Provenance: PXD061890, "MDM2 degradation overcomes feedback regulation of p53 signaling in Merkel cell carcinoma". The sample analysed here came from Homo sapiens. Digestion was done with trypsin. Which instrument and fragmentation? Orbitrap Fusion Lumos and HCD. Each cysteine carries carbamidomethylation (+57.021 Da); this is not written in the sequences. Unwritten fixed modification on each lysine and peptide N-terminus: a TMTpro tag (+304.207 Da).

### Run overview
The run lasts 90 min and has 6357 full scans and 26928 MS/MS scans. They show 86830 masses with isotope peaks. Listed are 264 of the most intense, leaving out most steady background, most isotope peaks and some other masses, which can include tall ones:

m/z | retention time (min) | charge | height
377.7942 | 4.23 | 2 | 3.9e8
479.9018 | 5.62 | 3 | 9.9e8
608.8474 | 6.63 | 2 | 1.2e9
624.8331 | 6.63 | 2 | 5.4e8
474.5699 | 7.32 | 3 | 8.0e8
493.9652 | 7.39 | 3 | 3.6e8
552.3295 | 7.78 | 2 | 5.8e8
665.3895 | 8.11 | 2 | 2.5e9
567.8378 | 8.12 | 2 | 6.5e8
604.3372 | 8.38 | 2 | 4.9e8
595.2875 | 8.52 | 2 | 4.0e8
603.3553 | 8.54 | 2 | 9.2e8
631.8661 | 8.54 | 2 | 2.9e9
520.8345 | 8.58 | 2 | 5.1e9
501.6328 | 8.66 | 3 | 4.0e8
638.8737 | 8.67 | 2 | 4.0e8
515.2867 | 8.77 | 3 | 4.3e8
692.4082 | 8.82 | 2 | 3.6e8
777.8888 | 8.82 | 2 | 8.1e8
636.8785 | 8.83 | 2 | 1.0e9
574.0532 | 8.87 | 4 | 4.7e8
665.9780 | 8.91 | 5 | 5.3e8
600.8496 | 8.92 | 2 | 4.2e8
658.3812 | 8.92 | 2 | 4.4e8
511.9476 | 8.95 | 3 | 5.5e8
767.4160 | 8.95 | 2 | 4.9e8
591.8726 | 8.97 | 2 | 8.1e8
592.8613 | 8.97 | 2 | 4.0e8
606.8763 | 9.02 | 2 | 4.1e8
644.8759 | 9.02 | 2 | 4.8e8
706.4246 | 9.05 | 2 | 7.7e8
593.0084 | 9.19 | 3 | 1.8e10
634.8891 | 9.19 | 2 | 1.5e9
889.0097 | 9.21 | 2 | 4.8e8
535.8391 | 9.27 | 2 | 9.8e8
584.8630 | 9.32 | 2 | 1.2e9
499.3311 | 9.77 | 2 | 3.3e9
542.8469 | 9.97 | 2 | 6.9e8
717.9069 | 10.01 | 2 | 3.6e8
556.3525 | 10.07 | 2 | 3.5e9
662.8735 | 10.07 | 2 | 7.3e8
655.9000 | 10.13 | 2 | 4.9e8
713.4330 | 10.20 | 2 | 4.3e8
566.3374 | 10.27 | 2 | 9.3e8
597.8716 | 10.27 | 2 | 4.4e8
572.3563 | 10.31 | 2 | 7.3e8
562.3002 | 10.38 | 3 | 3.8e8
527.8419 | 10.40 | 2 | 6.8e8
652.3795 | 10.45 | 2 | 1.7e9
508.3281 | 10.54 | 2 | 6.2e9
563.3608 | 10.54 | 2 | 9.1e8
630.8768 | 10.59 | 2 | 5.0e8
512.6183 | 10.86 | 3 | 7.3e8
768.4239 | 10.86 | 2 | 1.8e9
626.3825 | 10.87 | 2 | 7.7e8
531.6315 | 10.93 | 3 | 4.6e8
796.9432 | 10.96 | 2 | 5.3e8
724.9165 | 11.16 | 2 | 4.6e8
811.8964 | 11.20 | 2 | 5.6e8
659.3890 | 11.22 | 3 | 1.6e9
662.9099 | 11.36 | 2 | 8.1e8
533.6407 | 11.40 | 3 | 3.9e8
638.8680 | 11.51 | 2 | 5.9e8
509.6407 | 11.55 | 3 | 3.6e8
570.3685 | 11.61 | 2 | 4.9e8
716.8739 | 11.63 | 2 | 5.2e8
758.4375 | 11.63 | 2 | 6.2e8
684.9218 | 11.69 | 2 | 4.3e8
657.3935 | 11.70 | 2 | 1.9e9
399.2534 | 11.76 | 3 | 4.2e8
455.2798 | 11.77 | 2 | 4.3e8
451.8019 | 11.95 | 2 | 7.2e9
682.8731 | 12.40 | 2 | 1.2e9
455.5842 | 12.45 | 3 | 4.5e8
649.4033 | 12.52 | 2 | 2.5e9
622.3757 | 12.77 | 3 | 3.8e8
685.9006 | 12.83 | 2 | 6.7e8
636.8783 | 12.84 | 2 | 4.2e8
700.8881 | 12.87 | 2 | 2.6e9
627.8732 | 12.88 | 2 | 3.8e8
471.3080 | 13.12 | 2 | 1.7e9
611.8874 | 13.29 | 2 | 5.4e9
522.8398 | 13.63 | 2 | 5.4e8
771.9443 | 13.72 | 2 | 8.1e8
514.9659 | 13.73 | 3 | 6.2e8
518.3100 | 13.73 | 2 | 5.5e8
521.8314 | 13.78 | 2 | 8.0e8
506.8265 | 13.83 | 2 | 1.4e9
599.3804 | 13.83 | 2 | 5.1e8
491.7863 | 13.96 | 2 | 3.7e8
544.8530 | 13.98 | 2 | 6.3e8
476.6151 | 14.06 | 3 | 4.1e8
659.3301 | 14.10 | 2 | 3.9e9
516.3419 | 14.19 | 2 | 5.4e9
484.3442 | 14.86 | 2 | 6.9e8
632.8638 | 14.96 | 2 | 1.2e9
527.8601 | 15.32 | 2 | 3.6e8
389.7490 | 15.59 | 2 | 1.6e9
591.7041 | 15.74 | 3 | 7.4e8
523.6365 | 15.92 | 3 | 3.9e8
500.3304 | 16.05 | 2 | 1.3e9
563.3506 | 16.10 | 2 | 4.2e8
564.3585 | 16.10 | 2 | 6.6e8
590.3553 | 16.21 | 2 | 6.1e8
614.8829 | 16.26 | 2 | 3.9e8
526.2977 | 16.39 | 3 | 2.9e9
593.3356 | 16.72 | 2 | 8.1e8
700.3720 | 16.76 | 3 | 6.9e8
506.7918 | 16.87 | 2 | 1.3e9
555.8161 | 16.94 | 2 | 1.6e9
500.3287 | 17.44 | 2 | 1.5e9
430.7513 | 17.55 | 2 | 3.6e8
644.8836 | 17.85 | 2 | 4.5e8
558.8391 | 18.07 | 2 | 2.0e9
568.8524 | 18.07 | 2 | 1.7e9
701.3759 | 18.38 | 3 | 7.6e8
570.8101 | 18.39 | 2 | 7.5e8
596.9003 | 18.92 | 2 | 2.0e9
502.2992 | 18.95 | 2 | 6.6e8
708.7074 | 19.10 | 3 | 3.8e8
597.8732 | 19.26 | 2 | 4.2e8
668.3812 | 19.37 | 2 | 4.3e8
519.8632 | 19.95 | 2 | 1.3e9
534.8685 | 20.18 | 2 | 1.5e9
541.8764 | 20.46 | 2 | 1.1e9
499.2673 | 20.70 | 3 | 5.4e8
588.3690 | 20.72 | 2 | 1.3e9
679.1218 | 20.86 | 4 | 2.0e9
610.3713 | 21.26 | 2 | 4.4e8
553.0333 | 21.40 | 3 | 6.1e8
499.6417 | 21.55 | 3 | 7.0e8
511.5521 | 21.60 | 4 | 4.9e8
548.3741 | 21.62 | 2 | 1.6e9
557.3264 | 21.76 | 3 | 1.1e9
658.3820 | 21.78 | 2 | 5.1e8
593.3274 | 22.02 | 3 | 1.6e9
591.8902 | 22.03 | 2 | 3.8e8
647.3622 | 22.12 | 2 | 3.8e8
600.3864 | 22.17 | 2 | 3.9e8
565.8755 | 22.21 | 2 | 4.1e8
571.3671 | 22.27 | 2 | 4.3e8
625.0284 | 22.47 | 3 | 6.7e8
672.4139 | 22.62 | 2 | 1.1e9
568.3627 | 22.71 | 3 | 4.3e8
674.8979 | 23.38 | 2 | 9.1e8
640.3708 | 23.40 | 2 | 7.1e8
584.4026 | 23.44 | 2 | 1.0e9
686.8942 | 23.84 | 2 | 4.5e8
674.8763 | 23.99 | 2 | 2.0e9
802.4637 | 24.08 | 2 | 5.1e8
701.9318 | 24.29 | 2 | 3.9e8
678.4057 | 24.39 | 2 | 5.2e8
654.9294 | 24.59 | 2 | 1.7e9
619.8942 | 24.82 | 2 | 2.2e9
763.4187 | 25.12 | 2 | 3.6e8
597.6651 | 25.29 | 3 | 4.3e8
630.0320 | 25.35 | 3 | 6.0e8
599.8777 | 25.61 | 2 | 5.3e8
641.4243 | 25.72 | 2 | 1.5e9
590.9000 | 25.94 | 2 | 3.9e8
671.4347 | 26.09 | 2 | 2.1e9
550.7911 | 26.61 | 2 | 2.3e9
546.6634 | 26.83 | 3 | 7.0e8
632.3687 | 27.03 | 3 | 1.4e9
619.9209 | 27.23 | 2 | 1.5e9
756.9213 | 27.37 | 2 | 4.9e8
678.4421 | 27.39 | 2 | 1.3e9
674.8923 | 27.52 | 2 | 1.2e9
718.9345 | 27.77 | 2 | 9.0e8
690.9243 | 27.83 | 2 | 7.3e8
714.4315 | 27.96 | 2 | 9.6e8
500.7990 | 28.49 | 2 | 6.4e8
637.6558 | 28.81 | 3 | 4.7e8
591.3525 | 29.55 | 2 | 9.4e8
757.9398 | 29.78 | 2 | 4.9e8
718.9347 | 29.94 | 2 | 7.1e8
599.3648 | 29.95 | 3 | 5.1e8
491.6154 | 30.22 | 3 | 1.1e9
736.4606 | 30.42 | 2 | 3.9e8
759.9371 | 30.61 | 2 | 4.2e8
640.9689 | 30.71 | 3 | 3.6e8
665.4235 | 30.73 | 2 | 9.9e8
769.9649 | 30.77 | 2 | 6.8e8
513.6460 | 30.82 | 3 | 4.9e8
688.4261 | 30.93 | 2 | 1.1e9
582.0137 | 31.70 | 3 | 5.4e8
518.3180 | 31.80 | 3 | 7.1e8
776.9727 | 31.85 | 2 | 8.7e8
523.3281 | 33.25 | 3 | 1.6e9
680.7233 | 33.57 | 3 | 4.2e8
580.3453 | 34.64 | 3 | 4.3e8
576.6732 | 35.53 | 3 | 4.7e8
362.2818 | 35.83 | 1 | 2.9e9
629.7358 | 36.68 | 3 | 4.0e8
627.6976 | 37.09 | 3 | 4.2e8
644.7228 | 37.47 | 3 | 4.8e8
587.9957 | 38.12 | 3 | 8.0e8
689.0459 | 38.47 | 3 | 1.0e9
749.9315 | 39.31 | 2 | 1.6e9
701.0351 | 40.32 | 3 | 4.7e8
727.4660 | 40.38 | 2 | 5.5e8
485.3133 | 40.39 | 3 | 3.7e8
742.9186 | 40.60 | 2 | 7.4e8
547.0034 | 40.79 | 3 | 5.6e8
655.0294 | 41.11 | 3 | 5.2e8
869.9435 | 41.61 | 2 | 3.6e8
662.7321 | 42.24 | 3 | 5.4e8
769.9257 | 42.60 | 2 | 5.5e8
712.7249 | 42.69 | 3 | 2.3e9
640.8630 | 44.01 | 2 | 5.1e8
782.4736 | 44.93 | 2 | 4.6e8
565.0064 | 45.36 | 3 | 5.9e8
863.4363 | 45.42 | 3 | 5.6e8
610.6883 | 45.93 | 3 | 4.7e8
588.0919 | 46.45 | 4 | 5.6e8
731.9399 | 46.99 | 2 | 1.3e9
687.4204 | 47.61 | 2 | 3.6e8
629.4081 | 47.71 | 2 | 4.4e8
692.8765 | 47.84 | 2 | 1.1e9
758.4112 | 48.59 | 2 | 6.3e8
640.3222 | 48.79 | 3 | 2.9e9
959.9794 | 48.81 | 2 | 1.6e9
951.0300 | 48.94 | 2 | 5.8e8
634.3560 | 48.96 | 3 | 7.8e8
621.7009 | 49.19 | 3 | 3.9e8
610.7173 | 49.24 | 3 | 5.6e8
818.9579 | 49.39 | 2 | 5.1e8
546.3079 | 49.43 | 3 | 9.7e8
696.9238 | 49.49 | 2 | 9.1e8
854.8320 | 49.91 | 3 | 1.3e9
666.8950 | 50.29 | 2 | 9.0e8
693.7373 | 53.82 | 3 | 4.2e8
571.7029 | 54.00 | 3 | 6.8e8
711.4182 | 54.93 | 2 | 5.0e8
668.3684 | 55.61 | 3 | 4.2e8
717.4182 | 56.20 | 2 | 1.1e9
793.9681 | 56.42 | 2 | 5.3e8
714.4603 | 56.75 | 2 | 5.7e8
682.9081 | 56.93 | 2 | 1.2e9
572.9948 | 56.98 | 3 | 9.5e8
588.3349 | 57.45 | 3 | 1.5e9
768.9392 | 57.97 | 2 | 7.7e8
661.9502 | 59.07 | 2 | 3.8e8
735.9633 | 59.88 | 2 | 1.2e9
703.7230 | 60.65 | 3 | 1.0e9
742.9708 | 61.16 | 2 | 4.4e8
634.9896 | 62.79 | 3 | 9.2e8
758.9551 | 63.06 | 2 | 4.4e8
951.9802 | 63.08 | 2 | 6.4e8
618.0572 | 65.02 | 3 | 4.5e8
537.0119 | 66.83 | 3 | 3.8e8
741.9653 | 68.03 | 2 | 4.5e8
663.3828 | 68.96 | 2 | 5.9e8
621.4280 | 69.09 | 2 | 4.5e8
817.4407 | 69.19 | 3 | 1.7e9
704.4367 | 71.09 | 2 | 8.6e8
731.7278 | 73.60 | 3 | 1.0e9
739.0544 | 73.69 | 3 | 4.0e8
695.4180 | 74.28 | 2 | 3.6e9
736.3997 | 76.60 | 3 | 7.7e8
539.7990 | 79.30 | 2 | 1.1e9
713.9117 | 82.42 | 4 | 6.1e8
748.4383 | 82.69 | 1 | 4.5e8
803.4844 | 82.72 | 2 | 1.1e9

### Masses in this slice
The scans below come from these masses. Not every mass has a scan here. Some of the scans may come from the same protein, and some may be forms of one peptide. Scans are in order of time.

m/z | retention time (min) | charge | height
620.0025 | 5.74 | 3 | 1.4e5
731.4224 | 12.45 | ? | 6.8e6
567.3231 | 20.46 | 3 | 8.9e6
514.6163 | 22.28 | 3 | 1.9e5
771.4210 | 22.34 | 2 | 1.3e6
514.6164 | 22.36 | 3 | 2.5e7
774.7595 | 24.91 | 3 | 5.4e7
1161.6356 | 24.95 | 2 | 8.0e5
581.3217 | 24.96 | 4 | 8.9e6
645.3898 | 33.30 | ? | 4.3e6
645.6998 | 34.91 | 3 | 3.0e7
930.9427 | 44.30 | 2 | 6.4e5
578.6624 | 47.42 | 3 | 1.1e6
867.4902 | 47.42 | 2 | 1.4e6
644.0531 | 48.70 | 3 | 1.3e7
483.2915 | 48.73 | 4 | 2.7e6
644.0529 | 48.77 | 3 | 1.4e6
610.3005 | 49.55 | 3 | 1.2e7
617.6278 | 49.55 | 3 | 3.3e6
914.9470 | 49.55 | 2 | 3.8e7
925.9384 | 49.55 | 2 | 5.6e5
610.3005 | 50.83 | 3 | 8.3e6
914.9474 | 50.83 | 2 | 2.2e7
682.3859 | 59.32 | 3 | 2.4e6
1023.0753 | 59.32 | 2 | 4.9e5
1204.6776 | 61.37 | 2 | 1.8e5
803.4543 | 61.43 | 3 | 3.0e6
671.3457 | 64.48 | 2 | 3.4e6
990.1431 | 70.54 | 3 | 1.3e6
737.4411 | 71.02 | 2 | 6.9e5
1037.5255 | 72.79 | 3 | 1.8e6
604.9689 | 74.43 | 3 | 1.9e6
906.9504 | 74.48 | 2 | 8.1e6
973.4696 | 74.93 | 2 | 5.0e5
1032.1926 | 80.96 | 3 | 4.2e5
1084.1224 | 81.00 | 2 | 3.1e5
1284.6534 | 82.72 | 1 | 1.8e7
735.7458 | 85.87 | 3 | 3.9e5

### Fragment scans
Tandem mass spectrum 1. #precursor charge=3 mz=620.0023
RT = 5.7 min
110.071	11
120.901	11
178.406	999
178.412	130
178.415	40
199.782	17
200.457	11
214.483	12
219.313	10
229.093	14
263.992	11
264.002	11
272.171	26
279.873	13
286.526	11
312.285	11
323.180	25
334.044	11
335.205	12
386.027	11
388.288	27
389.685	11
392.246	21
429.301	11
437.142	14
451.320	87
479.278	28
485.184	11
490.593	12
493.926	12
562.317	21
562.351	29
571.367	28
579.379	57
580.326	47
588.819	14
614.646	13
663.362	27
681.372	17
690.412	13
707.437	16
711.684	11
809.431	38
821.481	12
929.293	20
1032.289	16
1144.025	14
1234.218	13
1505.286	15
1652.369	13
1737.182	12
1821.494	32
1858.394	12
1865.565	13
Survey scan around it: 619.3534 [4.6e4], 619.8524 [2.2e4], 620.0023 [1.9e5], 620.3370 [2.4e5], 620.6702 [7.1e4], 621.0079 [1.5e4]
Peaks accounted for: 451.320 = y1 +K | 579.379 = y2 +Q | 707.437 = y3 +Q | 821.481 = y4 +N | 392.246 = b1 +S | 479.278 = b2 +S | 580.326 = b3 +T | 681.372 = b4 +T | 809.431 = b5 +Q | 562.351 = y2-NH3 | 690.412 = y3-NH3 | 562.317 = b3-H2O | 663.362 = b4-H2O
ID: SSTTQNNNQQK (99%)
From: CCR4-NOT transcription complex subunit 2 (CNOT2, Q9NZN8)

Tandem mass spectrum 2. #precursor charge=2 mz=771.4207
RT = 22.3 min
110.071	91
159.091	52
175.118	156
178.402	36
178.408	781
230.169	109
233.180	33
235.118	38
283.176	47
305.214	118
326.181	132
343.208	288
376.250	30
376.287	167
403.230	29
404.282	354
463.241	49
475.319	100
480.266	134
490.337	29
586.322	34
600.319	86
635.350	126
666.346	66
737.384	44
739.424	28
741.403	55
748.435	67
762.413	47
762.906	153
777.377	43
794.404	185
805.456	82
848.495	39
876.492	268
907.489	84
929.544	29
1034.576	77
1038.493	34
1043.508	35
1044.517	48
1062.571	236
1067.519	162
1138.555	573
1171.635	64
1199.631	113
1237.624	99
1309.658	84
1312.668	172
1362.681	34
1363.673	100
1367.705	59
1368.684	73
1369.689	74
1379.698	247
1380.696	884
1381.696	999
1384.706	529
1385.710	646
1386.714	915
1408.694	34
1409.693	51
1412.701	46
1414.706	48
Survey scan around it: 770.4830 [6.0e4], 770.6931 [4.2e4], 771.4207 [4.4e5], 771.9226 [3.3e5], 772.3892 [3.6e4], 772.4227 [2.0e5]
Peaks accounted for: 175.118 = y1 +R | 343.208 = y3 +PA | 480.266 = y4 +H | 666.346 = y5 +W | 737.384 = y6 +A | 794.404 = y7 +G | 907.489 = y8 +I | 1067.519 = y9 +C | 1138.555 = y10 +A | 404.282 = b1 +V | 475.319 = b2 +A | 635.350 = b3 +C | 748.435 = b4 +I | 805.456 = b5 +G | 876.492 = b6 +A | 1062.571 = b7 +W | 1199.631 = b8 +H | 600.319 = b8++ | 326.181 = y3-NH3 | 463.241 = y4-NH3 | 777.377 = y7-NH3 | 376.287 = a1 | 848.495 = a6 | 1034.576 = a7 | 1171.635 = a8 | 762.413 = parent-H2O++ | 762.906 = parent-NH3++ | 110.071 = imm H | 159.091 = imm W | 305.214 = intact tag
ID: VACIGAWHPAR (99%)
From: Large ribosomal subunit protein uL3 (RPL3, P39023) (or a close relative)

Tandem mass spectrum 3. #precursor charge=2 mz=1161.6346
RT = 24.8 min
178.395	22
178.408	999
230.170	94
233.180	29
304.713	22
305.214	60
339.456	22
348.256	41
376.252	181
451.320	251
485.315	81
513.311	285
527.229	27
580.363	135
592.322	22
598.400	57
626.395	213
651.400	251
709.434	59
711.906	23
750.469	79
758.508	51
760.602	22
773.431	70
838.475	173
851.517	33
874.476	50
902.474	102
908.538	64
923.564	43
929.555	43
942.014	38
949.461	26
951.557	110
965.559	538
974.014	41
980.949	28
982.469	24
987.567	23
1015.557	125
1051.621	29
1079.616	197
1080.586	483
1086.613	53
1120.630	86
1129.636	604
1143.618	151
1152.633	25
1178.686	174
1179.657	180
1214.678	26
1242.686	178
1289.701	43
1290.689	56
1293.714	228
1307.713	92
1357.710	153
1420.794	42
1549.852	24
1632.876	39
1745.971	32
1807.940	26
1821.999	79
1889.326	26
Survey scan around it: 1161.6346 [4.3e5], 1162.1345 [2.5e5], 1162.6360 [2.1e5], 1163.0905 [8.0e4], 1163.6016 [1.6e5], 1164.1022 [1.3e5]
Peaks accounted for: 451.320 = y1 +K | 580.363 = y2 +E | 651.400 = y3 +A | 750.469 = y4 +V | 851.517 = y5 +T | 908.538 = y6 +G | 965.559 = y7 +G | 1080.586 = y8 +N[Deamidated] | 1179.657 = y9 +V | 1307.713 = y10 +Q | 1420.794 = y11 +I | 1549.852 = y12 +E | 974.014 = y15++ +HLM[Oxidation] | 376.252 = b1 +A | 513.311 = b2 +H | 626.395 = b3 +L | 773.431 = b4 +M[Oxidation] | 902.474 = b5 +E | 1015.557 = b6 +I | 1143.618 = b7 +Q | 1242.686 = b8 +V | 1357.710 = b9 +N[Deamidated] | 1289.701 = y10-H2O | 1290.689 = y10-NH3 | 1632.876 = y13-CH4SO | 1745.971 = y14-CH4SO | 942.014 = y15-CH4SO++ | 709.434 = b4-CH4SO | 838.475 = b5-CH4SO | 951.557 = b6-CH4SO | 1079.616 = b7-CH4SO | 1178.686 = b8-CH4SO | 1293.714 = b9-CH4SO | 348.256 = a1 | 485.315 = a2 | 598.400 = a3 | 874.476 = a5 | 987.567 = a6 | 1129.636 = parent-CH4SO++ | 1152.633 = parent-H2O++ | 527.229 = internal HLM[Oxidation]E | 305.214 = intact tag
ID: AHLM[Oxidation]EIQVN[Deamidated]GGTVAEK (99%)
From: Large ribosomal subunit protein uL3 (RPL3, P39023)

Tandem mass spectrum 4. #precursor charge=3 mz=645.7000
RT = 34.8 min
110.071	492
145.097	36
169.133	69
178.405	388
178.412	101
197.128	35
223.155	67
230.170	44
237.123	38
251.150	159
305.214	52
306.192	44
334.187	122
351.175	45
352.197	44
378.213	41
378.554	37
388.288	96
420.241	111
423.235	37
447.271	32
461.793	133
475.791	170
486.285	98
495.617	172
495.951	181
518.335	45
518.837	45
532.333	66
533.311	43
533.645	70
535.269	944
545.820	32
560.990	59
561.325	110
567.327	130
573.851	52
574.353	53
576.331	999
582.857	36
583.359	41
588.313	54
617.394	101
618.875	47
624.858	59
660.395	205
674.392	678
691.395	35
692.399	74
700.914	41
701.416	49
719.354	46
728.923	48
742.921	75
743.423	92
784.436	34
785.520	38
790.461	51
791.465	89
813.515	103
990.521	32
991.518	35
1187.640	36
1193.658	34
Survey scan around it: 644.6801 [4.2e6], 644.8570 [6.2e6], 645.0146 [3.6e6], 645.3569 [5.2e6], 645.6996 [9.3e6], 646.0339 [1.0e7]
Peaks accounted for: 237.123 = y2 +AF | 588.313 = y5 +HLT | 784.436 = y7 +PV | 700.914 = y10++ +PSK | 420.241 = b1 +D | 535.269 = b2 +D | 719.354 = b4 +PS | 576.331 = b5++ +K | 624.858 = b6++ +P | 674.392 = b7++ +V | 742.921 = b8++ +H | 692.399 = y10-NH3++ | 567.327 = b5-H2O++ | 790.461 = b9-H2O++ | 169.133 = internal PV-CO | 197.128 = internal PV | 223.155 = internal HL-CO | 251.150 = internal HL | 334.187 = internal PVH | 352.197 = internal HLT | 423.235 = internal HLTA | 447.271 = internal PVHL | 617.394 = internal PSK | 813.515 = internal PSKPV | 110.071 = imm H | 305.214 = intact tag | 701.416 = y10++ M+1 | 743.423 = b8++ M+1
ID: DDPSKPVHLTAF (99%)
From: Large ribosomal subunit protein uL3 (RPL3, P39023)

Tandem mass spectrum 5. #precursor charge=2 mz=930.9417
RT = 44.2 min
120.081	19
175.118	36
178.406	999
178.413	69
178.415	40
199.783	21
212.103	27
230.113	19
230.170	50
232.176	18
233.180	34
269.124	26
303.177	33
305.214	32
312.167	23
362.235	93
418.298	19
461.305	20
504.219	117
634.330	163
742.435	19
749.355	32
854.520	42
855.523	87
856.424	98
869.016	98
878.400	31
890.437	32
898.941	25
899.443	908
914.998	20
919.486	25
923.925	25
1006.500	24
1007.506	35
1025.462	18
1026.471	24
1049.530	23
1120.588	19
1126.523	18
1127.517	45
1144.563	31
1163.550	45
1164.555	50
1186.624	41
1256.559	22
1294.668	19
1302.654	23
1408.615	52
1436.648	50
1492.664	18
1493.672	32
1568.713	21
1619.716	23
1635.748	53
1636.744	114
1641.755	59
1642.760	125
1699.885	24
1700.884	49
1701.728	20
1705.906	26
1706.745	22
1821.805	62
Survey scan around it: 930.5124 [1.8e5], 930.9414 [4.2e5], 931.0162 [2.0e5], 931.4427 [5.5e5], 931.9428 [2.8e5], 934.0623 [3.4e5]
Peaks accounted for: 175.118 = y1 +R | 303.177 = y2 +Q | 634.330 = y4 +LW[Dioxidation] | 749.355 = y5 +D | 878.400 = y6 +E | 1025.462 = y7 +F | 1126.523 = y8 +T | 362.235 = b1 +G | 504.219 = y3-NH3 | 919.486 = b6-CH4SO | 1163.550 = b8-CH4SO | 898.941 = parent-CH4SO++ | 120.081 = imm F | 305.214 = intact tag | 1164.555 = b8-CH4SO M+1
ID: GPM[Oxidation]ETFEDLW[Dioxidation]QR (40%)
From: Coiled-coil domain-containing glutamate-rich protein 2 (CCER2, I3L3R5), if the peptide is right

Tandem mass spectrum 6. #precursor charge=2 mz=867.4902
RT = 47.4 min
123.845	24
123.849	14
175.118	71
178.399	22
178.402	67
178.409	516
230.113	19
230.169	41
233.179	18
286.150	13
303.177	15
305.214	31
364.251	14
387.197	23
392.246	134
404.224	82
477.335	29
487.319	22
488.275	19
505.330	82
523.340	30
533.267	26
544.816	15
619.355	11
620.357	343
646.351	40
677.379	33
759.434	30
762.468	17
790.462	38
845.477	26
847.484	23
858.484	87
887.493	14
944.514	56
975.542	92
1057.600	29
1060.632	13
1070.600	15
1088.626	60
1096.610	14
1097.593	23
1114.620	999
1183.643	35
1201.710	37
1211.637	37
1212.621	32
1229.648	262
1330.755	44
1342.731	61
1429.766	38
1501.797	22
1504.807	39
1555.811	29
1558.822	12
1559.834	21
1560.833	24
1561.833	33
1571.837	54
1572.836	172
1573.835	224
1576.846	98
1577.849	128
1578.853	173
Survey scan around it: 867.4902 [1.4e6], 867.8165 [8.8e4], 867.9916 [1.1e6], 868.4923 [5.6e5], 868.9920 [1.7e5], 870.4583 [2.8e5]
Peaks accounted for: 175.118 = y1 +R | 303.177 = y2 +Q | 404.224 = y3 +T | 533.267 = y4 +E | 646.351 = y5 +L | 759.434 = y6 +I | 887.493 = y7 +Q | 944.514 = y8 +G | 1057.600 = y9 +L | 1114.620 = y10 +G | 1229.648 = y11 +N[Deamidated] | 1342.731 = y12 +I | 392.246 = b1 +S | 505.330 = b2 +I | 620.357 = b3 +N[Deamidated] | 677.379 = b4 +G | 790.462 = b5 +L | 847.484 = b6 +G | 975.542 = b7 +Q | 1088.626 = b8 +I | 1201.710 = b9 +L | 1330.755 = b10 +E | 286.150 = y2-NH3 | 387.197 = y3-NH3 | 1096.610 = y10-H2O | 1097.593 = y10-NH3 | 1211.637 = y11-H2O | 1212.621 = y11-NH3 | 487.319 = b2-H2O | 364.251 = a1 | 477.335 = a2 | 762.468 = a5 | 1060.632 = a8 | 858.484 = parent-H2O++ | 230.113 = internal TQ | 305.214 = intact tag
ID: SIN[Deamidated]GLGQILETQR (99%)
From: Zinc-regulated GTPase metalloprotein activator 1E (ZNG1E, Q5RIA9) (or a close relative)

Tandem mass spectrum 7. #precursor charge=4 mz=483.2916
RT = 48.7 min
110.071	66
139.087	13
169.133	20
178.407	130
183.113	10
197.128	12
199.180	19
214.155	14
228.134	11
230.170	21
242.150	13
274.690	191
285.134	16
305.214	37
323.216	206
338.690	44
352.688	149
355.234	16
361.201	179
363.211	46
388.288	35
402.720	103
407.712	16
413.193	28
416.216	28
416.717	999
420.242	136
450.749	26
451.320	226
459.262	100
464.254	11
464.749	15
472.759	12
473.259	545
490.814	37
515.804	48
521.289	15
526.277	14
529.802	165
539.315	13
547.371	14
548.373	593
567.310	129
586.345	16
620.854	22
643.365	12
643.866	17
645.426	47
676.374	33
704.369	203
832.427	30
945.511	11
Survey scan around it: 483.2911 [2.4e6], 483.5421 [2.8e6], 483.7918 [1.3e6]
Peaks accounted for: 451.320 = y1 +K | 548.373 = y2 +P | 274.690 = y2++ | 645.426 = y3 +P | 323.216 = y3++ | 420.242 = b1 +D | 567.310 = b2 +F | 704.369 = b3 +H | 352.688 = b3++ | 832.427 = b4 +Q | 416.717 = b4++ | 945.511 = b5 +L | 473.259 = b5++ | 529.802 = b6++ +L | 586.345 = b7++ +L | 643.365 = b8++ +N | 407.712 = b4-H2O++ | 464.254 = b5-H2O++ | 464.749 = b5-NH3++ | 521.289 = b6-NH3++ | 539.315 = a2 | 676.374 = a3 | 214.155 = internal QL-CO | 228.134 = internal LN | 242.150 = internal QL | 285.134 = internal FH | 355.234 = internal QLL | 413.193 = internal FHQ | 526.277 = internal FHQL | 110.071 = imm H | 305.214 = intact tag | 643.866 = b8++ M+1
ID: DFHQLLLNPPK (99%)
From: Serine/threonine-protein phosphatase 6 regulatory subunit 2 (PPP6R2, O75170)

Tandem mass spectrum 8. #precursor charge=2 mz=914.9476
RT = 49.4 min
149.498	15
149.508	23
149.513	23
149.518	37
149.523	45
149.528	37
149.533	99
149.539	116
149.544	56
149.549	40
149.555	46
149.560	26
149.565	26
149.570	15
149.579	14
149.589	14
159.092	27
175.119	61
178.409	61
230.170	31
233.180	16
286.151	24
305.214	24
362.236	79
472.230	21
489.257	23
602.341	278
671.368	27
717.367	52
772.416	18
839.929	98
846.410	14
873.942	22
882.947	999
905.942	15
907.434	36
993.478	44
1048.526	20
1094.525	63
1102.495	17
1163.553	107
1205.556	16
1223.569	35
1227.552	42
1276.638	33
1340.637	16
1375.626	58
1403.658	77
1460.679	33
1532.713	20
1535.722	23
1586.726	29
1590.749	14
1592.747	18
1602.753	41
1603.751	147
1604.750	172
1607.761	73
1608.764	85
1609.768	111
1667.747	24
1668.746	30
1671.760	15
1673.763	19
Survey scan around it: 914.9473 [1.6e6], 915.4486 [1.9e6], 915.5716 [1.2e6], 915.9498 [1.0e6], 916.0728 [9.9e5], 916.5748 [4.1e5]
Peaks accounted for: 175.119 = y1 +R | 489.257 = y3 +WQ | 602.341 = y4 +L | 717.367 = y5 +D | 846.410 = y6 +E | 993.478 = y7 +F | 1094.525 = y8 +T | 1223.569 = y9 +E | 362.236 = b1 +G | 1227.552 = b8 | 1340.637 = b9 +L | 286.151 = y2-NH3 | 472.230 = y3-NH3 | 1205.556 = y9-H2O | 1403.658 = y11-CH4SO | 671.368 = b4-CH4SO | 772.416 = b5-CH4SO | 1048.526 = b7-CH4SO | 1163.553 = b8-CH4SO | 1276.638 = b9-CH4SO | 882.947 = parent-CH4SO++ | 905.942 = parent-H2O++ | 159.092 = imm W | 305.214 = intact tag
ID: GPM[Oxidation]ETFEDLWQR (99%)
From: Coiled-coil domain-containing glutamate-rich protein 2 (CCER2, I3L3R5)

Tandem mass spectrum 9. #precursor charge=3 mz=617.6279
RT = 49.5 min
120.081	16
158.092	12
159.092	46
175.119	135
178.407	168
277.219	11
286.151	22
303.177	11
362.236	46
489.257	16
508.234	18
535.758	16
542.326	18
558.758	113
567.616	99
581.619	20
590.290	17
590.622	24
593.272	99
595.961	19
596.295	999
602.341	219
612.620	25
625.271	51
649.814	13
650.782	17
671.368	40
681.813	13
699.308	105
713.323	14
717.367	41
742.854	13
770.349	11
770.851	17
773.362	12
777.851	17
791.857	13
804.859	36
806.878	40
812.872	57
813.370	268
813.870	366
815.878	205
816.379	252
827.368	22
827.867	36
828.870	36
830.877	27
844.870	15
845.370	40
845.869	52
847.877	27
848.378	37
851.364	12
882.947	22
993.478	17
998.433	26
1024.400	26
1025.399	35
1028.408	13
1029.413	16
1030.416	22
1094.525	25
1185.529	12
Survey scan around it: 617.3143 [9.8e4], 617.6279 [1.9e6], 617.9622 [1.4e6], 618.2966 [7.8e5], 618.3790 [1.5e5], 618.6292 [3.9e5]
Against scan 8, this peptide measures about 21.98 Da heavier. Recurring here: scan 8's b1, y1, y3, y4 and y5.
Peaks accounted for: 175.119 = y1 +R | 303.177 = y2 +Q | 489.257 = y3 +W | 602.341 = y4 +L | 717.367 = y5 +D | 508.234 = y7++ +FE[Cation:Na] | 558.758 = y8++ +T | 362.236 = b1 +G | 158.092 = y1-NH3 | 286.151 = y2-NH3 | 851.364 = y6-NH3 | 998.433 = y7-NH3 | 542.326 = b3-CH4SO | 671.368 = b4-CH4SO | 1185.529 = b8-CH4SO | 596.295 = parent-CH4SO+++ | 120.081 = imm F | 159.092 = imm W
ID: GPM[Oxidation]ETFEDLWQR plus a sodium ion in place of a proton (+21.982 Da), site not determined (90%)
From: Coiled-coil domain-containing glutamate-rich protein 2 (CCER2, I3L3R5)

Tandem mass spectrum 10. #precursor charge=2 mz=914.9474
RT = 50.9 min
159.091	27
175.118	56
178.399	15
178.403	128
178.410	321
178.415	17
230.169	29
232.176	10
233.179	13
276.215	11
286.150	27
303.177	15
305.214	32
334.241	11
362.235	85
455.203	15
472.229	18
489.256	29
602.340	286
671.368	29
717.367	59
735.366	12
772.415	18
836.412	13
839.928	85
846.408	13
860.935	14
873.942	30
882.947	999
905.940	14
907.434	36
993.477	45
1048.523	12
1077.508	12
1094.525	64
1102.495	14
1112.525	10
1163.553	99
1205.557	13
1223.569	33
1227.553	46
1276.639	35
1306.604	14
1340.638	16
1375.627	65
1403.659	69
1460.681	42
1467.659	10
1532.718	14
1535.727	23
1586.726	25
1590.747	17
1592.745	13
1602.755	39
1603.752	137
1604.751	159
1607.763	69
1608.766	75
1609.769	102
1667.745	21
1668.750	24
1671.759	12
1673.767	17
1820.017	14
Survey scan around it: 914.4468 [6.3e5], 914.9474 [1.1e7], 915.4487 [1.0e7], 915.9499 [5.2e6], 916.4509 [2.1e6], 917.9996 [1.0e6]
The same precursor as scan 8, but 2 min later. Recurring here: that scan's y1, y3, y4, y5, y6, y7, y8 and y9.
Peaks accounted for: 175.118 = y1 +R | 303.177 = y2 +Q | 489.256 = y3 +W | 602.340 = y4 +L | 717.367 = y5 +D | 846.408 = y6 +E | 993.477 = y7 +F | 1094.525 = y8 +T | 1223.569 = y9 +E | 1467.659 = y11 +PM[Oxidation] | 362.235 = b1 +G | 735.366 = b4 +PM[Oxidation]E | 836.412 = b5 +T | 1112.525 = b7 +FE | 1227.553 = b8 +D | 1340.638 = b9 +L | 286.150 = y2-NH3 | 472.229 = y3-NH3 | 1077.508 = y8-NH3 | 1205.557 = y9-H2O | 1306.604 = y10-CH4SO | 1403.659 = y11-CH4SO | 671.368 = b4-CH4SO | 772.415 = b5-CH4SO | 1048.523 = b7-CH4SO | 1163.553 = b8-CH4SO | 1276.639 = b9-CH4SO | 334.241 = a1 | 882.947 = parent-CH4SO++ | 905.940 = parent-H2O++ | 159.091 = imm W | 305.214 = intact tag
ID: GPM[Oxidation]ETFEDLWQR (99%)
From: Coiled-coil domain-containing glutamate-rich protein 2 (CCER2, I3L3R5)

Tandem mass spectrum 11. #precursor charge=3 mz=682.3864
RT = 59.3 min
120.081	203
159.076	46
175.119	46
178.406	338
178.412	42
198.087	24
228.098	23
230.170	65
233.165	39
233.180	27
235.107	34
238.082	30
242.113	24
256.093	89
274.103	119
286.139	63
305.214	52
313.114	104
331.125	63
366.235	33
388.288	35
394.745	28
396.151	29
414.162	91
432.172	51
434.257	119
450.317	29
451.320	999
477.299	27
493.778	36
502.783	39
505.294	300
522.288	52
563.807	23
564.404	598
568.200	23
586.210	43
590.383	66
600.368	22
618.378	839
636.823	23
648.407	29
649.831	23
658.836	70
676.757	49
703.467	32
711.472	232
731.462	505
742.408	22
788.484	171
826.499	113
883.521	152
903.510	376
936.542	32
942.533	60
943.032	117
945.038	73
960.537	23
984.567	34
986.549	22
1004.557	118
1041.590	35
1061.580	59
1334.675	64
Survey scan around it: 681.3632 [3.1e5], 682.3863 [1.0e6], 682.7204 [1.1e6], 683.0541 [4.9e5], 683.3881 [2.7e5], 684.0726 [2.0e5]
Peaks accounted for: 451.320 = y1 +K | 564.404 = y2 +L | 711.472 = y3 +F | 826.499 = y4 +D | 883.521 = y5 +G | 984.567 = y6 +T | 1041.590 = y7 +G | 434.257 = b1 +E | 505.294 = b2 +A | 618.378 = b3 +L | 731.462 = b4 +L | 788.484 = b5 +G | 903.510 = b6 +D | 1004.557 = b7 +T | 1061.580 = b8 +G | 1334.675 = b11 +TGD | 600.368 = b3-H2O | 986.549 = b7-H2O | 477.299 = a2 | 590.383 = a3 | 703.467 = a4 | 159.076 = internal TG | 256.093 = internal GDT-H2O | 274.103 = internal GDT | 286.139 = internal LGD | 331.125 = internal GDTG | 120.081 = imm F | 305.214 = intact tag
ID: EALLGDTGTGDFLK (99%)
From: Acetyl-coenzyme A transporter 1 (SLC33A1, O00400)

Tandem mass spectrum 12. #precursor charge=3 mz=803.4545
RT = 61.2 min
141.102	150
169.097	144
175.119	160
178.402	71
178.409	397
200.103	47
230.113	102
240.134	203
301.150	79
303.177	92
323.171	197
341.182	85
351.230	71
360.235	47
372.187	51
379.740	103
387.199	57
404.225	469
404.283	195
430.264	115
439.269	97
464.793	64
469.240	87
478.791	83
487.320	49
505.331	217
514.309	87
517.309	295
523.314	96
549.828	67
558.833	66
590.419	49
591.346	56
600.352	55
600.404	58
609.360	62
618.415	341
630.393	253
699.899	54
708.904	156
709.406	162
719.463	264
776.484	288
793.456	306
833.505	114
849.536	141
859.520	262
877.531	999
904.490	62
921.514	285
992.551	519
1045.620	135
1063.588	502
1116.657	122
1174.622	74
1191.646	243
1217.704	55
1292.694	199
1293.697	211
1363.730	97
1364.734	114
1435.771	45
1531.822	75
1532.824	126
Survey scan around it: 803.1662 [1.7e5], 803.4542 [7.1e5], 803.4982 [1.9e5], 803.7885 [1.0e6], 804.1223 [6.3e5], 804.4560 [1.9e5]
Peaks accounted for: 175.119 = y1 +R | 303.177 = y2 +Q | 404.225 = y3 +T | 517.309 = y4 +I | 630.393 = y5 +L | 793.456 = y6 +Y | 921.514 = y7 +Q | 992.551 = y8 +A | 1063.588 = y9 +A | 1191.646 = y10 +Q | 1292.694 = y11 +T | 1363.730 = y12 +A | 1531.822 = y14 +PA | 404.283 = b1 +V | 505.331 = b2 +T | 618.415 = b3 +I | 719.463 = b4 +T | 776.484 = b5 +G | 877.531 = b6 +T | 1045.620 = b8 +PA | 1116.657 = b9 +A | 1217.704 = b10 +T | 387.199 = y3-NH3 | 904.490 = y7-NH3 | 1174.622 = y10-NH3 | 487.320 = b2-H2O | 600.404 = b3-H2O | 859.520 = b6-H2O | 590.419 = a3 | 849.536 = a6 | 141.102 = internal PA-CO | 169.097 = internal PA | 200.103 = internal QA | 230.113 = internal TQ | 240.134 = internal PAA | 301.150 = internal ATQ | 341.182 = internal TPAA | 372.187 = internal AATQ | 469.240 = internal PAATQ | 1293.697 = y11 M+1 | 1364.734 = y12 M+1 | 1532.824 = y14 M+1
ID: VTITGTPAATQAAQYLITQR (99%)
From: RNA-binding protein Nova-1 (NOVA1, P51513)

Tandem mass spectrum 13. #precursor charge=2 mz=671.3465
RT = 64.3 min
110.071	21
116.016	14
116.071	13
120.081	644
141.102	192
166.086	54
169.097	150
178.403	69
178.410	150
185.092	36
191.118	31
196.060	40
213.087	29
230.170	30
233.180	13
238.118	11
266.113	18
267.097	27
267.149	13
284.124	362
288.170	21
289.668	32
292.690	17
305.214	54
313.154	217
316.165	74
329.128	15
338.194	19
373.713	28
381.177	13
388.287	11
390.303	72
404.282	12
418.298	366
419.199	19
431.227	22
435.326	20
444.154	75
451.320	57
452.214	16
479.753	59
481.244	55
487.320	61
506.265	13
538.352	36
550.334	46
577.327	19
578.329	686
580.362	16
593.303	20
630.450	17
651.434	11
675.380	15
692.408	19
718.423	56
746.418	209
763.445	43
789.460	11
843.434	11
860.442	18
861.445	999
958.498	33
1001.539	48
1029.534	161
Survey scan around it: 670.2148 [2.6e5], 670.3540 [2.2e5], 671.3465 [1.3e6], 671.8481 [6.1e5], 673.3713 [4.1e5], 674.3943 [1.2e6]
Peaks accounted for: 166.086 = y1 +F | 313.154 = y2 +F | 481.244 = y4 +PA | 418.298 = b1 +I | 578.329 = b2 +C | 675.380 = b3 +P | 746.418 = b4 +A | 861.445 = b5 +D | 958.498 = b6 +P | 1029.534 = b7 +A | 843.434 = b5-H2O | 390.303 = a1 | 550.334 = a2 | 718.423 = a4 | 1001.539 = a7 | 141.102 = internal PA-CO | 169.097 = internal PA | 185.092 = internal DP-CO | 213.087 = internal DP | 284.124 = internal PAD | 316.165 = internal PAF | 329.128 = internal CPA | 381.177 = internal PADP | 444.154 = internal CPAD | 452.214 = internal PADPA | 120.081 = imm F | 305.214 = intact tag
ID: ICPADPAFF (99%)
From: Dipeptidyl peptidase 9 (DPP9, Q86TI2)

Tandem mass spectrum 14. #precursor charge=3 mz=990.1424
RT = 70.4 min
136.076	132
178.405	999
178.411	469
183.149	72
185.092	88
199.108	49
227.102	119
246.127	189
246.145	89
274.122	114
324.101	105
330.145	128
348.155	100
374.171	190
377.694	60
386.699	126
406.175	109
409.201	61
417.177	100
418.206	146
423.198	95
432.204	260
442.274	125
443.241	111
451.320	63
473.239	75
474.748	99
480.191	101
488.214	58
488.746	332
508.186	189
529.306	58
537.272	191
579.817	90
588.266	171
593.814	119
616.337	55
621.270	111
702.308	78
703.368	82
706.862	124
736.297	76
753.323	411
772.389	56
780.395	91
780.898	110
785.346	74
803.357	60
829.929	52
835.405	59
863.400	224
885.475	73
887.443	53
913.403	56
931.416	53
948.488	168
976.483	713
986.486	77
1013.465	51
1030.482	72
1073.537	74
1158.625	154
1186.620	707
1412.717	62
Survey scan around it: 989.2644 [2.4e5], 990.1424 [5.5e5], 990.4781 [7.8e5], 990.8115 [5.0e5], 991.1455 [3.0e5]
Peaks accounted for: 246.145 = y2 +LN | 406.175 = y3 +C | 753.323 = y6 +PSY | 442.274 = b1 +H | 529.306 = b2 +S | 616.337 = b3 +S | 703.368 = b4 +S | 863.400 = b5 +C | 432.204 = b5++ | 976.483 = b6 +L | 488.746 = b6++ | 1073.537 = b7 +P | 537.272 = b7++ | 1186.620 = b8 +L | 593.814 = b8++ | 1412.717 = b10 +PE | 706.862 = b10++ | 780.395 = b11++ +F | 829.929 = b12++ +V | 887.443 = b13++ +D | 736.297 = y6-NH3 | 423.198 = b5-H2O++ | 835.405 = a5 | 948.488 = a6 | 1158.625 = a8 | 185.092 = internal PS | 199.108 = internal PE-CO | 227.102 = internal PE | 246.127 = internal CL-CO | 274.122 = internal CL | 324.101 = internal YC | 330.145 = internal PSY-H2O | 348.155 = internal PSY | 374.171 = internal PEF | 473.239 = internal PEFV | 508.186 = internal PSYC | 588.266 = internal PEFVD | 621.270 = internal PSYCL | 702.308 = internal PEFVDN | 136.076 = imm Y | 780.898 = b11++ M+1
ID: HSSSCLPLPEFVDNTQVPSYCLN (99%)
From: TBC1 domain family member 24 (TBC1D24, Q9ULP9)

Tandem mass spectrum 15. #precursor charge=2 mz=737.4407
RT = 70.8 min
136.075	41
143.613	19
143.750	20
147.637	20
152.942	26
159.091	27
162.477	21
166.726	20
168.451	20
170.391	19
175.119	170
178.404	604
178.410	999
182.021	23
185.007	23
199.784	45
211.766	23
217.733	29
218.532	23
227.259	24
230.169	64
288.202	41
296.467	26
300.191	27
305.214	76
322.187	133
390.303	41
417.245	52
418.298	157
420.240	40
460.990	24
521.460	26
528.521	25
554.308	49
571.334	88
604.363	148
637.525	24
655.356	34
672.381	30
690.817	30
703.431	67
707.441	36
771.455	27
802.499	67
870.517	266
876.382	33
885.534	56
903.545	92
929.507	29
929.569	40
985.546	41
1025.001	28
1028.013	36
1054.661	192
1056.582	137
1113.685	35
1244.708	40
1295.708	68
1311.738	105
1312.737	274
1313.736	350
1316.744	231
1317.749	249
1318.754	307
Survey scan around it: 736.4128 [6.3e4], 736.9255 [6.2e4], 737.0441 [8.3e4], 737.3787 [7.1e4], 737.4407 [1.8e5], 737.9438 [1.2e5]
Peaks accounted for: 175.119 = y1 +R | 571.334 = y4 +PLW | 672.381 = y5 +T | 771.455 = y6 +V | 870.517 = y7 +V | 985.546 = y8 +D | 1056.582 = y9 +A | 418.298 = b1 +L | 604.363 = b3 +AD | 703.431 = b4 +V | 802.499 = b5 +V | 903.545 = b6 +T | 1113.685 = b8 +PL | 554.308 = y4-NH3 | 655.356 = y5-NH3 | 885.534 = b6-H2O | 390.303 = a1 | 300.191 = internal VVT | 159.091 = imm W | 305.214 = intact tag
ID: LADVVTPLWR (99%)
From: tRNA (uracil-5-)-methyltransferase homolog B (TRMT2B, Q96GJ1)

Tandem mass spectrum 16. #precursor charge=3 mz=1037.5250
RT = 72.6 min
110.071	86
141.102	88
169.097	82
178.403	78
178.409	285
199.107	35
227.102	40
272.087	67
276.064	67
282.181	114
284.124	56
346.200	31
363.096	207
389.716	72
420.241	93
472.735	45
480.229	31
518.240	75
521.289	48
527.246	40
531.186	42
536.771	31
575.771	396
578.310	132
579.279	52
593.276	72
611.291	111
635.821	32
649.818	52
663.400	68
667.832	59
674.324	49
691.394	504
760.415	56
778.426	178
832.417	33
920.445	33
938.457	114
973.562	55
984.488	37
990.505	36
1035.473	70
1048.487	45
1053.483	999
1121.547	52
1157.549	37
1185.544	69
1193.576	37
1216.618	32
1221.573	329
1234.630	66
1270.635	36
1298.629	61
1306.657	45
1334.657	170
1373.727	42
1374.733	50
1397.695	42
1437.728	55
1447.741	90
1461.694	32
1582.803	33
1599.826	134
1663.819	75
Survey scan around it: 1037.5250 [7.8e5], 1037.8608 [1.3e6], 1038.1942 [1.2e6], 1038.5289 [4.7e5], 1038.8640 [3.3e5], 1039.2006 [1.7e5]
Peaks accounted for: 990.505 = y8 | 1437.728 = y12 | 1663.819 = y14 +PE | 832.417 = y14++ | 420.241 = b1 +D | 521.289 = b2 +T | 578.310 = b3 +G | 691.394 = b4 +I | 778.426 = b5 +S | 938.457 = b6 +C | 1053.483 = b7 +D | 1221.573 = b9 +PA | 1334.657 = b10 +L | 1447.741 = b11 +L | 1373.727 = y12-CH4SO | 1599.826 = y14-CH4SO | 760.415 = b5-H2O | 920.445 = b6-H2O | 1035.473 = b7-H2O | 663.400 = a4 | 1193.576 = a9 | 1306.657 = a10 | 141.102 = internal PA-CO | 169.097 = internal PA | 199.107 = internal PE-CO | 227.102 = internal PE | 276.064 = internal CD | 282.181 = internal PAL | 284.124 = internal DPA | 363.096 = internal SCD | 674.324 = internal PEPNHV | 110.071 = imm H | 1374.733 = y12-CH4SO M+1
ID: DTGISCDPALLPEPNHVM[Oxidation]LNHLYAL (95%)
From: 5'-AMP-activated protein kinase subunit beta-1 (PRKAB1, Q9Y478)

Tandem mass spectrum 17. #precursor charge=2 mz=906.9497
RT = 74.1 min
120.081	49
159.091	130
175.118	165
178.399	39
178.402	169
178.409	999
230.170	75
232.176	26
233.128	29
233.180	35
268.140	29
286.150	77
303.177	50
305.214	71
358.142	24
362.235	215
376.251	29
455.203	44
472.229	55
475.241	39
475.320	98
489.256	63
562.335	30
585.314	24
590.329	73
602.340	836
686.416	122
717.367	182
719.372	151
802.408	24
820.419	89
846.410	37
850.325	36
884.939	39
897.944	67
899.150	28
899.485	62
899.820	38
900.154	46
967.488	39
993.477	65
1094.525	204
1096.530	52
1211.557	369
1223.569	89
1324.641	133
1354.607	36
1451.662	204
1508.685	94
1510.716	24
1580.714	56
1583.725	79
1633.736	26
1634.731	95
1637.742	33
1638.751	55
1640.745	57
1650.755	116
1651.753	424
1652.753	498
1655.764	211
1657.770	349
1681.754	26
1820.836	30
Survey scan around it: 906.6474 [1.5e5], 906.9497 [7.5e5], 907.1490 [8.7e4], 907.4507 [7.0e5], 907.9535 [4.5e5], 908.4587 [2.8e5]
Compared with scan 10, this peptide measures about 16.00 Da lighter. The peaks in common include that scan's y2, y3, y4, y5, y6, y7, y8 and y9. Moved by the same mass: scan 10's b4 to 719.372, b5 to 820.419, b7 to 1096.530, b8 to 1211.557, b9 to 1324.641.
Peaks accounted for: 175.118 = y1 +R | 303.177 = y2 +Q | 489.256 = y3 +W | 602.340 = y4 +L | 717.367 = y5 +D | 846.410 = y6 +E | 993.477 = y7 +F | 1094.525 = y8 +T | 1223.569 = y9 +E | 1354.607 = y10 +M | 1451.662 = y11 +P | 362.235 = b1 +G | 590.329 = b3 +PM | 719.372 = b4 +E | 820.419 = b5 +T | 967.488 = b6 +F | 1096.530 = b7 +E | 1211.557 = b8 +D | 1324.641 = b9 +L | 1510.716 = b10 +W | 286.150 = y2-NH3 | 472.229 = y3-NH3 | 585.314 = y4-NH3 | 802.408 = b5-H2O | 562.335 = a3 | 897.944 = parent-H2O++ | 358.142 = internal PME | 120.081 = imm F | 159.091 = imm W | 305.214 = intact tag
ID: GPMETFEDLWQR (99%)
From: Coiled-coil domain-containing glutamate-rich protein 2 (CCER2, I3L3R5)

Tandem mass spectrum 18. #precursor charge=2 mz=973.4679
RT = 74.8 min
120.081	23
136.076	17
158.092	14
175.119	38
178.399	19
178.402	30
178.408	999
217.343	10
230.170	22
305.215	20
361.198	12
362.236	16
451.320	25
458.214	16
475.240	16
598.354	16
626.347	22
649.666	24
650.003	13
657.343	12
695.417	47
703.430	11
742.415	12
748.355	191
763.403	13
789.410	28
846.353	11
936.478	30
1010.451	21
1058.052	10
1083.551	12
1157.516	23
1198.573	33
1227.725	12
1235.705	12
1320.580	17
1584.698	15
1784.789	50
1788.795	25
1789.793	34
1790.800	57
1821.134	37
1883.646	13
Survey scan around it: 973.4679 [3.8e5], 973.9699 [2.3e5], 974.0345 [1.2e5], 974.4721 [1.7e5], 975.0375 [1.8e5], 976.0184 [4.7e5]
Peaks accounted for: 175.119 = y1 +R | 361.198 = y2 +W | 475.240 = y3 +N | 748.355 = y5 +CL | 1010.451 = y7 +FD | 1157.516 = y8 +F | 1320.580 = y9 +Y | 1584.698 = y11 +TY | 362.236 = b1 +G | 626.347 = b3 +TY | 789.410 = b4 +Y | 936.478 = b5 +F | 1083.551 = b6 +F | 1198.573 = b7 +D | 158.092 = y1-NH3 | 458.214 = y3-NH3 | 846.353 = y6-NH3 | 598.354 = a3 | 120.081 = imm F | 136.076 = imm Y | 305.215 = intact tag
ID: GTYYFFDCLNWR (99%)
From: CCR4-NOT transcription complex subunit 2 (CNOT2, Q9NZN8)

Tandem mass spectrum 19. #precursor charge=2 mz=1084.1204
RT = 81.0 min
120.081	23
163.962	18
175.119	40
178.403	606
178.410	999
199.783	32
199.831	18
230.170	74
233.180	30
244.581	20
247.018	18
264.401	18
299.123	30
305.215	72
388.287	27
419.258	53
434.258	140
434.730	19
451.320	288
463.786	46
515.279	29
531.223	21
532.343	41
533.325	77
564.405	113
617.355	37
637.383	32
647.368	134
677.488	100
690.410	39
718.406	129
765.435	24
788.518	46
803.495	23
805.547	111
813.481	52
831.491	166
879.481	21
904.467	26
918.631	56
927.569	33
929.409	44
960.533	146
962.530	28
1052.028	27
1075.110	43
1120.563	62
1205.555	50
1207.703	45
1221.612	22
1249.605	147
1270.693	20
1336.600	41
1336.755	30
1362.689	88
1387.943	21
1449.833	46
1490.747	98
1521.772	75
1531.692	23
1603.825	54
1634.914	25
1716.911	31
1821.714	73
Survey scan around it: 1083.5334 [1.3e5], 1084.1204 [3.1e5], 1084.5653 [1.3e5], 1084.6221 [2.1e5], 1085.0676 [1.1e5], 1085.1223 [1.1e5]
Peaks accounted for: 451.320 = y1 +K | 564.405 = y2 +L | 677.488 = y3 +L | 805.547 = y4 +Q | 918.631 = y5 +I | 1207.703 = y7 +CE | 1336.755 = y8 +E | 1449.833 = y9 +L | 1634.914 = y11 +NA | 434.258 = b1 +E | 533.325 = b2 +V | 647.368 = b3 +N | 718.406 = b4 +A | 831.491 = b5 +L | 960.533 = b6 +E | 1120.563 = b7 +C | 1249.605 = b8 +E | 1362.689 = b9 +I | 1490.747 = b10 +Q | 1603.825 = b11 +L | 1716.911 = b12 +L | 788.518 = y4-NH3 | 813.481 = b5-H2O | 690.410 = a4 | 803.495 = a5 | 1221.612 = a8 | 1075.110 = parent-H2O++ | 531.223 = internal CEIQ | 305.215 = intact tag
ID: EVNALECEIQLLK (99%)
From: Mitogen-activated protein kinase kinase kinase 2 (MAP3K2, Q9Y2U5)

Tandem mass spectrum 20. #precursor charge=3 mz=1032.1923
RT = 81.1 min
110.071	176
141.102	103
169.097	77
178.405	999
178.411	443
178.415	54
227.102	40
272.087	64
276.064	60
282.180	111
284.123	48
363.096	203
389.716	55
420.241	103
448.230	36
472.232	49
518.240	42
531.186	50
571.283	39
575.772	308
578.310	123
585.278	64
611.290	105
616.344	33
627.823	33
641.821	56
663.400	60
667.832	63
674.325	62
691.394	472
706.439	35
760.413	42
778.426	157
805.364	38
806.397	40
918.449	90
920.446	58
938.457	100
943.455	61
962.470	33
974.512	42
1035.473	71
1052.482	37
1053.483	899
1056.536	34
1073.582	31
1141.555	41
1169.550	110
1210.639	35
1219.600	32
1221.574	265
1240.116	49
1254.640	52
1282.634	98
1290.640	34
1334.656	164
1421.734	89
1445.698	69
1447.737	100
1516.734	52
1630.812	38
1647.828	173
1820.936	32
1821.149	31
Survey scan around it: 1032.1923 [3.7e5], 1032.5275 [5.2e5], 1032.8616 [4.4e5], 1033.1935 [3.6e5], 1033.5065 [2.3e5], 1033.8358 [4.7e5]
Compared with scan 16, this peptide measures about 16.00 Da lighter. The peaks in common include scan 16's b3, b4, b5, b6, b7, b9, b10 and b11. Moved by the same mass: that scan's y8 to 974.512, y12 to 1421.734, y14 to 1647.828.
Peaks accounted for: 616.344 = y5 | 974.512 = y8 +MLN | 1073.582 = y9 +V | 1210.639 = y10 +H | 1421.734 = y12 +PN | 1647.828 = y14 +PE | 420.241 = b1 +D | 578.310 = b3 +TG | 691.394 = b4 +I | 778.426 = b5 +S | 938.457 = b6 +C | 1053.483 = b7 +D | 1221.574 = b9 +PA | 1334.656 = b10 +L | 1447.737 = b11 +L | 1240.116 = b20++ | 1630.812 = y14-NH3 | 760.413 = b5-H2O | 920.446 = b6-H2O | 1035.473 = b7-H2O | 663.400 = a4 | 141.102 = internal PA-CO | 169.097 = internal PA | 227.102 = internal PE | 276.064 = internal CD | 282.180 = internal PAL | 284.123 = internal DPA | 363.096 = internal SCD | 448.230 = internal PNHV | 674.325 = internal PEPNHV | 110.071 = imm H
ID: DTGISCDPALLPEPNHVMLNHLYAL (99%)
From: 5'-AMP-activated protein kinase subunit beta-1 (PRKAB1, Q9Y478)

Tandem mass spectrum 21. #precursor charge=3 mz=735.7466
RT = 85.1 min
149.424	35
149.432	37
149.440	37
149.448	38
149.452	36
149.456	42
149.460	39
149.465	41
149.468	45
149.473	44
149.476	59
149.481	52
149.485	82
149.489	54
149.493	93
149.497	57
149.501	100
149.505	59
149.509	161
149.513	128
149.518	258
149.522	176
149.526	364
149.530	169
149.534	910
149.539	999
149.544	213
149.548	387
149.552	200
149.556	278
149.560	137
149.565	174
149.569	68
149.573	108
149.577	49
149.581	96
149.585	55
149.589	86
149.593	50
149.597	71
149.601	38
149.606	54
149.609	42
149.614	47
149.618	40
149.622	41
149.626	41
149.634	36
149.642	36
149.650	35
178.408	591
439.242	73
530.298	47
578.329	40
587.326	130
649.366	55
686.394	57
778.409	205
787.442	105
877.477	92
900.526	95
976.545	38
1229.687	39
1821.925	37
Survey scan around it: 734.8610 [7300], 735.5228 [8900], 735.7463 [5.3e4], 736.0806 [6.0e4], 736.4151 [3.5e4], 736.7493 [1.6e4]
Peaks accounted for: 587.326 = y5 | 686.394 = y6 +V | 787.442 = y7 +T | 900.526 = y8 +L | 1229.687 = y11 +TEV | 578.329 = b2 +CL | 649.366 = b3 +A | 778.409 = b4 +E | 877.477 = b5 +V | 976.545 = b6 +V
ID: CLAEVVTEVLTVGQVQR (90%)
From: Coiled-coil domain-containing glutamate-rich protein 2 (CCER2, I3L3R5)

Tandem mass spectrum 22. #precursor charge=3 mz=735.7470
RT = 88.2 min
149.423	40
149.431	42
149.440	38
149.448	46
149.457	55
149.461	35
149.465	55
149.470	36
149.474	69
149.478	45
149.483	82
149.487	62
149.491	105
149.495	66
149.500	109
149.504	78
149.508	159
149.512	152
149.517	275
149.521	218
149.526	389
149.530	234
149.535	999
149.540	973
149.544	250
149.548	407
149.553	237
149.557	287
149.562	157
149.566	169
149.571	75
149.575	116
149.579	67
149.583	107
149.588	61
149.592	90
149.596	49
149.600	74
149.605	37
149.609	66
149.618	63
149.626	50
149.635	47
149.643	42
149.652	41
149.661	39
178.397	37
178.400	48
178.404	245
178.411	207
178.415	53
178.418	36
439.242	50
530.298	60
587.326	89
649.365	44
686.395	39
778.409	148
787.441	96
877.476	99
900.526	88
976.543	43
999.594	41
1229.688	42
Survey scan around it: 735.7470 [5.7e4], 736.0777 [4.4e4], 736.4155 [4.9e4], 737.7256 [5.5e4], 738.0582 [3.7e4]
The same precursor as scan 21, but 3 min later. The peaks in common include that scan's b4, b5, b6, y5, y6, y7, y8 and y11.
Peaks accounted for: 587.326 = y5 | 686.395 = y6 +V | 787.441 = y7 +T | 900.526 = y8 +L | 999.594 = y9 +V | 1229.688 = y11 +TE | 649.365 = b3 +CLA | 778.409 = b4 +E | 877.476 = b5 +V | 976.543 = b6 +V
ID: CLAEVVTEVLTVGQVQR (90%)
From: Coiled-coil domain-containing glutamate-rich protein 2 (CCER2, I3L3R5)

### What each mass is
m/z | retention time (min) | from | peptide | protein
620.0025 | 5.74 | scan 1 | SSTTQNNNQQK | CNOT2
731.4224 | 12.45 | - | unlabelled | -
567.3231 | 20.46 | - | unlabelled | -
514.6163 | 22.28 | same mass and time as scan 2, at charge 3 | VACIGAWHPAR | RPL3 (or a close relative)
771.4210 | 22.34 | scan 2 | VACIGAWHPAR | RPL3 (or a close relative)
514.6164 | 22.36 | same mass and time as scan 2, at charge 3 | VACIGAWHPAR | RPL3 (or a close relative)
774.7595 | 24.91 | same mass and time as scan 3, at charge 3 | AHLM[Oxidation]EIQVN[Deamidated]GGTVAEK | RPL3
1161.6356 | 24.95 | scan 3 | AHLM[Oxidation]EIQVN[Deamidated]GGTVAEK | RPL3
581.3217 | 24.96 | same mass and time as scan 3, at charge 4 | AHLM[Oxidation]EIQVN[Deamidated]GGTVAEK | RPL3
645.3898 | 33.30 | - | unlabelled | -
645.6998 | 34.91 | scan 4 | DDPSKPVHLTAF | RPL3
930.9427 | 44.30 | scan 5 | GPM[Oxidation]ETFEDLW[Dioxidation]QR (only a guess) | CCER2, if the peptide is right
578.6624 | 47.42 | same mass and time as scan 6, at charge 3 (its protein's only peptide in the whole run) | SIN[Deamidated]GLGQILETQR | ZNG1E (or a close relative) (rests on one peptide)
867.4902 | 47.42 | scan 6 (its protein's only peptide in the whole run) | SIN[Deamidated]GLGQILETQR | ZNG1E (or a close relative) (rests on one peptide)
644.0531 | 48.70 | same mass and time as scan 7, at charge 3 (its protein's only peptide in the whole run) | DFHQLLLNPPK | PPP6R2 (rests on one peptide)
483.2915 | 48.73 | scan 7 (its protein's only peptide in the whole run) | DFHQLLLNPPK | PPP6R2 (rests on one peptide)
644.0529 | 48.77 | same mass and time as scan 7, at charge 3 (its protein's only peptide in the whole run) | DFHQLLLNPPK | PPP6R2 (rests on one peptide)
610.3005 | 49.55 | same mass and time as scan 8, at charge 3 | GPM[Oxidation]ETFEDLWQR | CCER2
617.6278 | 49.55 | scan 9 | GPM[Oxidation]ETFEDLWQR with a sodium ion in place of a proton (+21.982 Da); the site is not settled | CCER2
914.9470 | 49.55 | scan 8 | GPM[Oxidation]ETFEDLWQR | CCER2
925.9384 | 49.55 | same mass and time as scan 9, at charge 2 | GPM[Oxidation]ETFEDLWQR, carrying a sodium ion in place of a proton (+21.982 Da) at an undetermined site | CCER2
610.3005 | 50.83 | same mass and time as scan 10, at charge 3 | GPM[Oxidation]ETFEDLWQR | CCER2
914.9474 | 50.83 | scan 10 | GPM[Oxidation]ETFEDLWQR | CCER2
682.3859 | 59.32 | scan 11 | EALLGDTGTGDFLK | SLC33A1
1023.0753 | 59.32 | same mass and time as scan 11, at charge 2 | EALLGDTGTGDFLK | SLC33A1
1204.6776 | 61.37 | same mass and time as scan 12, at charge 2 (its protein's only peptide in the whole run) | VTITGTPAATQAAQYLITQR | NOVA1 (rests on one peptide)
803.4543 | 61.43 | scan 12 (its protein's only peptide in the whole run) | VTITGTPAATQAAQYLITQR | NOVA1 (rests on one peptide)
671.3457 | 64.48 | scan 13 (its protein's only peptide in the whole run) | ICPADPAFF | DPP9 (rests on one peptide)
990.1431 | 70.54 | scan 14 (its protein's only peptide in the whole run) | HSSSCLPLPEFVDNTQVPSYCLN | TBC1D24 (rests on one peptide)
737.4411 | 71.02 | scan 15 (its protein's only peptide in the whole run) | LADVVTPLWR | TRMT2B (rests on one peptide)
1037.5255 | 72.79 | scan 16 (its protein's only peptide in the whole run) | DTGISCDPALLPEPNHVM[Oxidation]LNHLYAL | PRKAB1 (rests on one peptide)
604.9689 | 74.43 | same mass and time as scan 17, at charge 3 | GPMETFEDLWQR | CCER2
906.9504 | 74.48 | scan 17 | GPMETFEDLWQR | CCER2
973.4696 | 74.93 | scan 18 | GTYYFFDCLNWR | CNOT2
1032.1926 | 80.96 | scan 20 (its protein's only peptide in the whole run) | DTGISCDPALLPEPNHVMLNHLYAL | PRKAB1 (rests on one peptide)
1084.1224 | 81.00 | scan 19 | EVNALECEIQLLK | MAP3K2
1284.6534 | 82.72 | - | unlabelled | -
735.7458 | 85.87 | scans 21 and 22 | CLAEVVTEVLTVGQVQR | CCER2

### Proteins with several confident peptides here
- Scans 1 and 18: 2 peptides of CCR4-NOT transcription complex subunit 2 (CNOT2, Q9NZN8). These scans cover residues 322-332 and 497-508 of its 540 residues.
- Scans 2, 3 and 4: 3 peptides of Large ribosomal subunit protein uL3 (RPL3, P39023). These scans cover residues 35-46, 178-193 and 251-261 of its 403 residues. 1 of the peptides could also come from a close relative.
- Scans 8, 9, 10, 17, 21 and 22: 2 peptides of Coiled-coil domain-containing glutamate-rich protein 2 (CCER2, I3L3R5). These scans cover residues 38-54 and 146-157 of its 266 residues. Scan 5 may belong here too.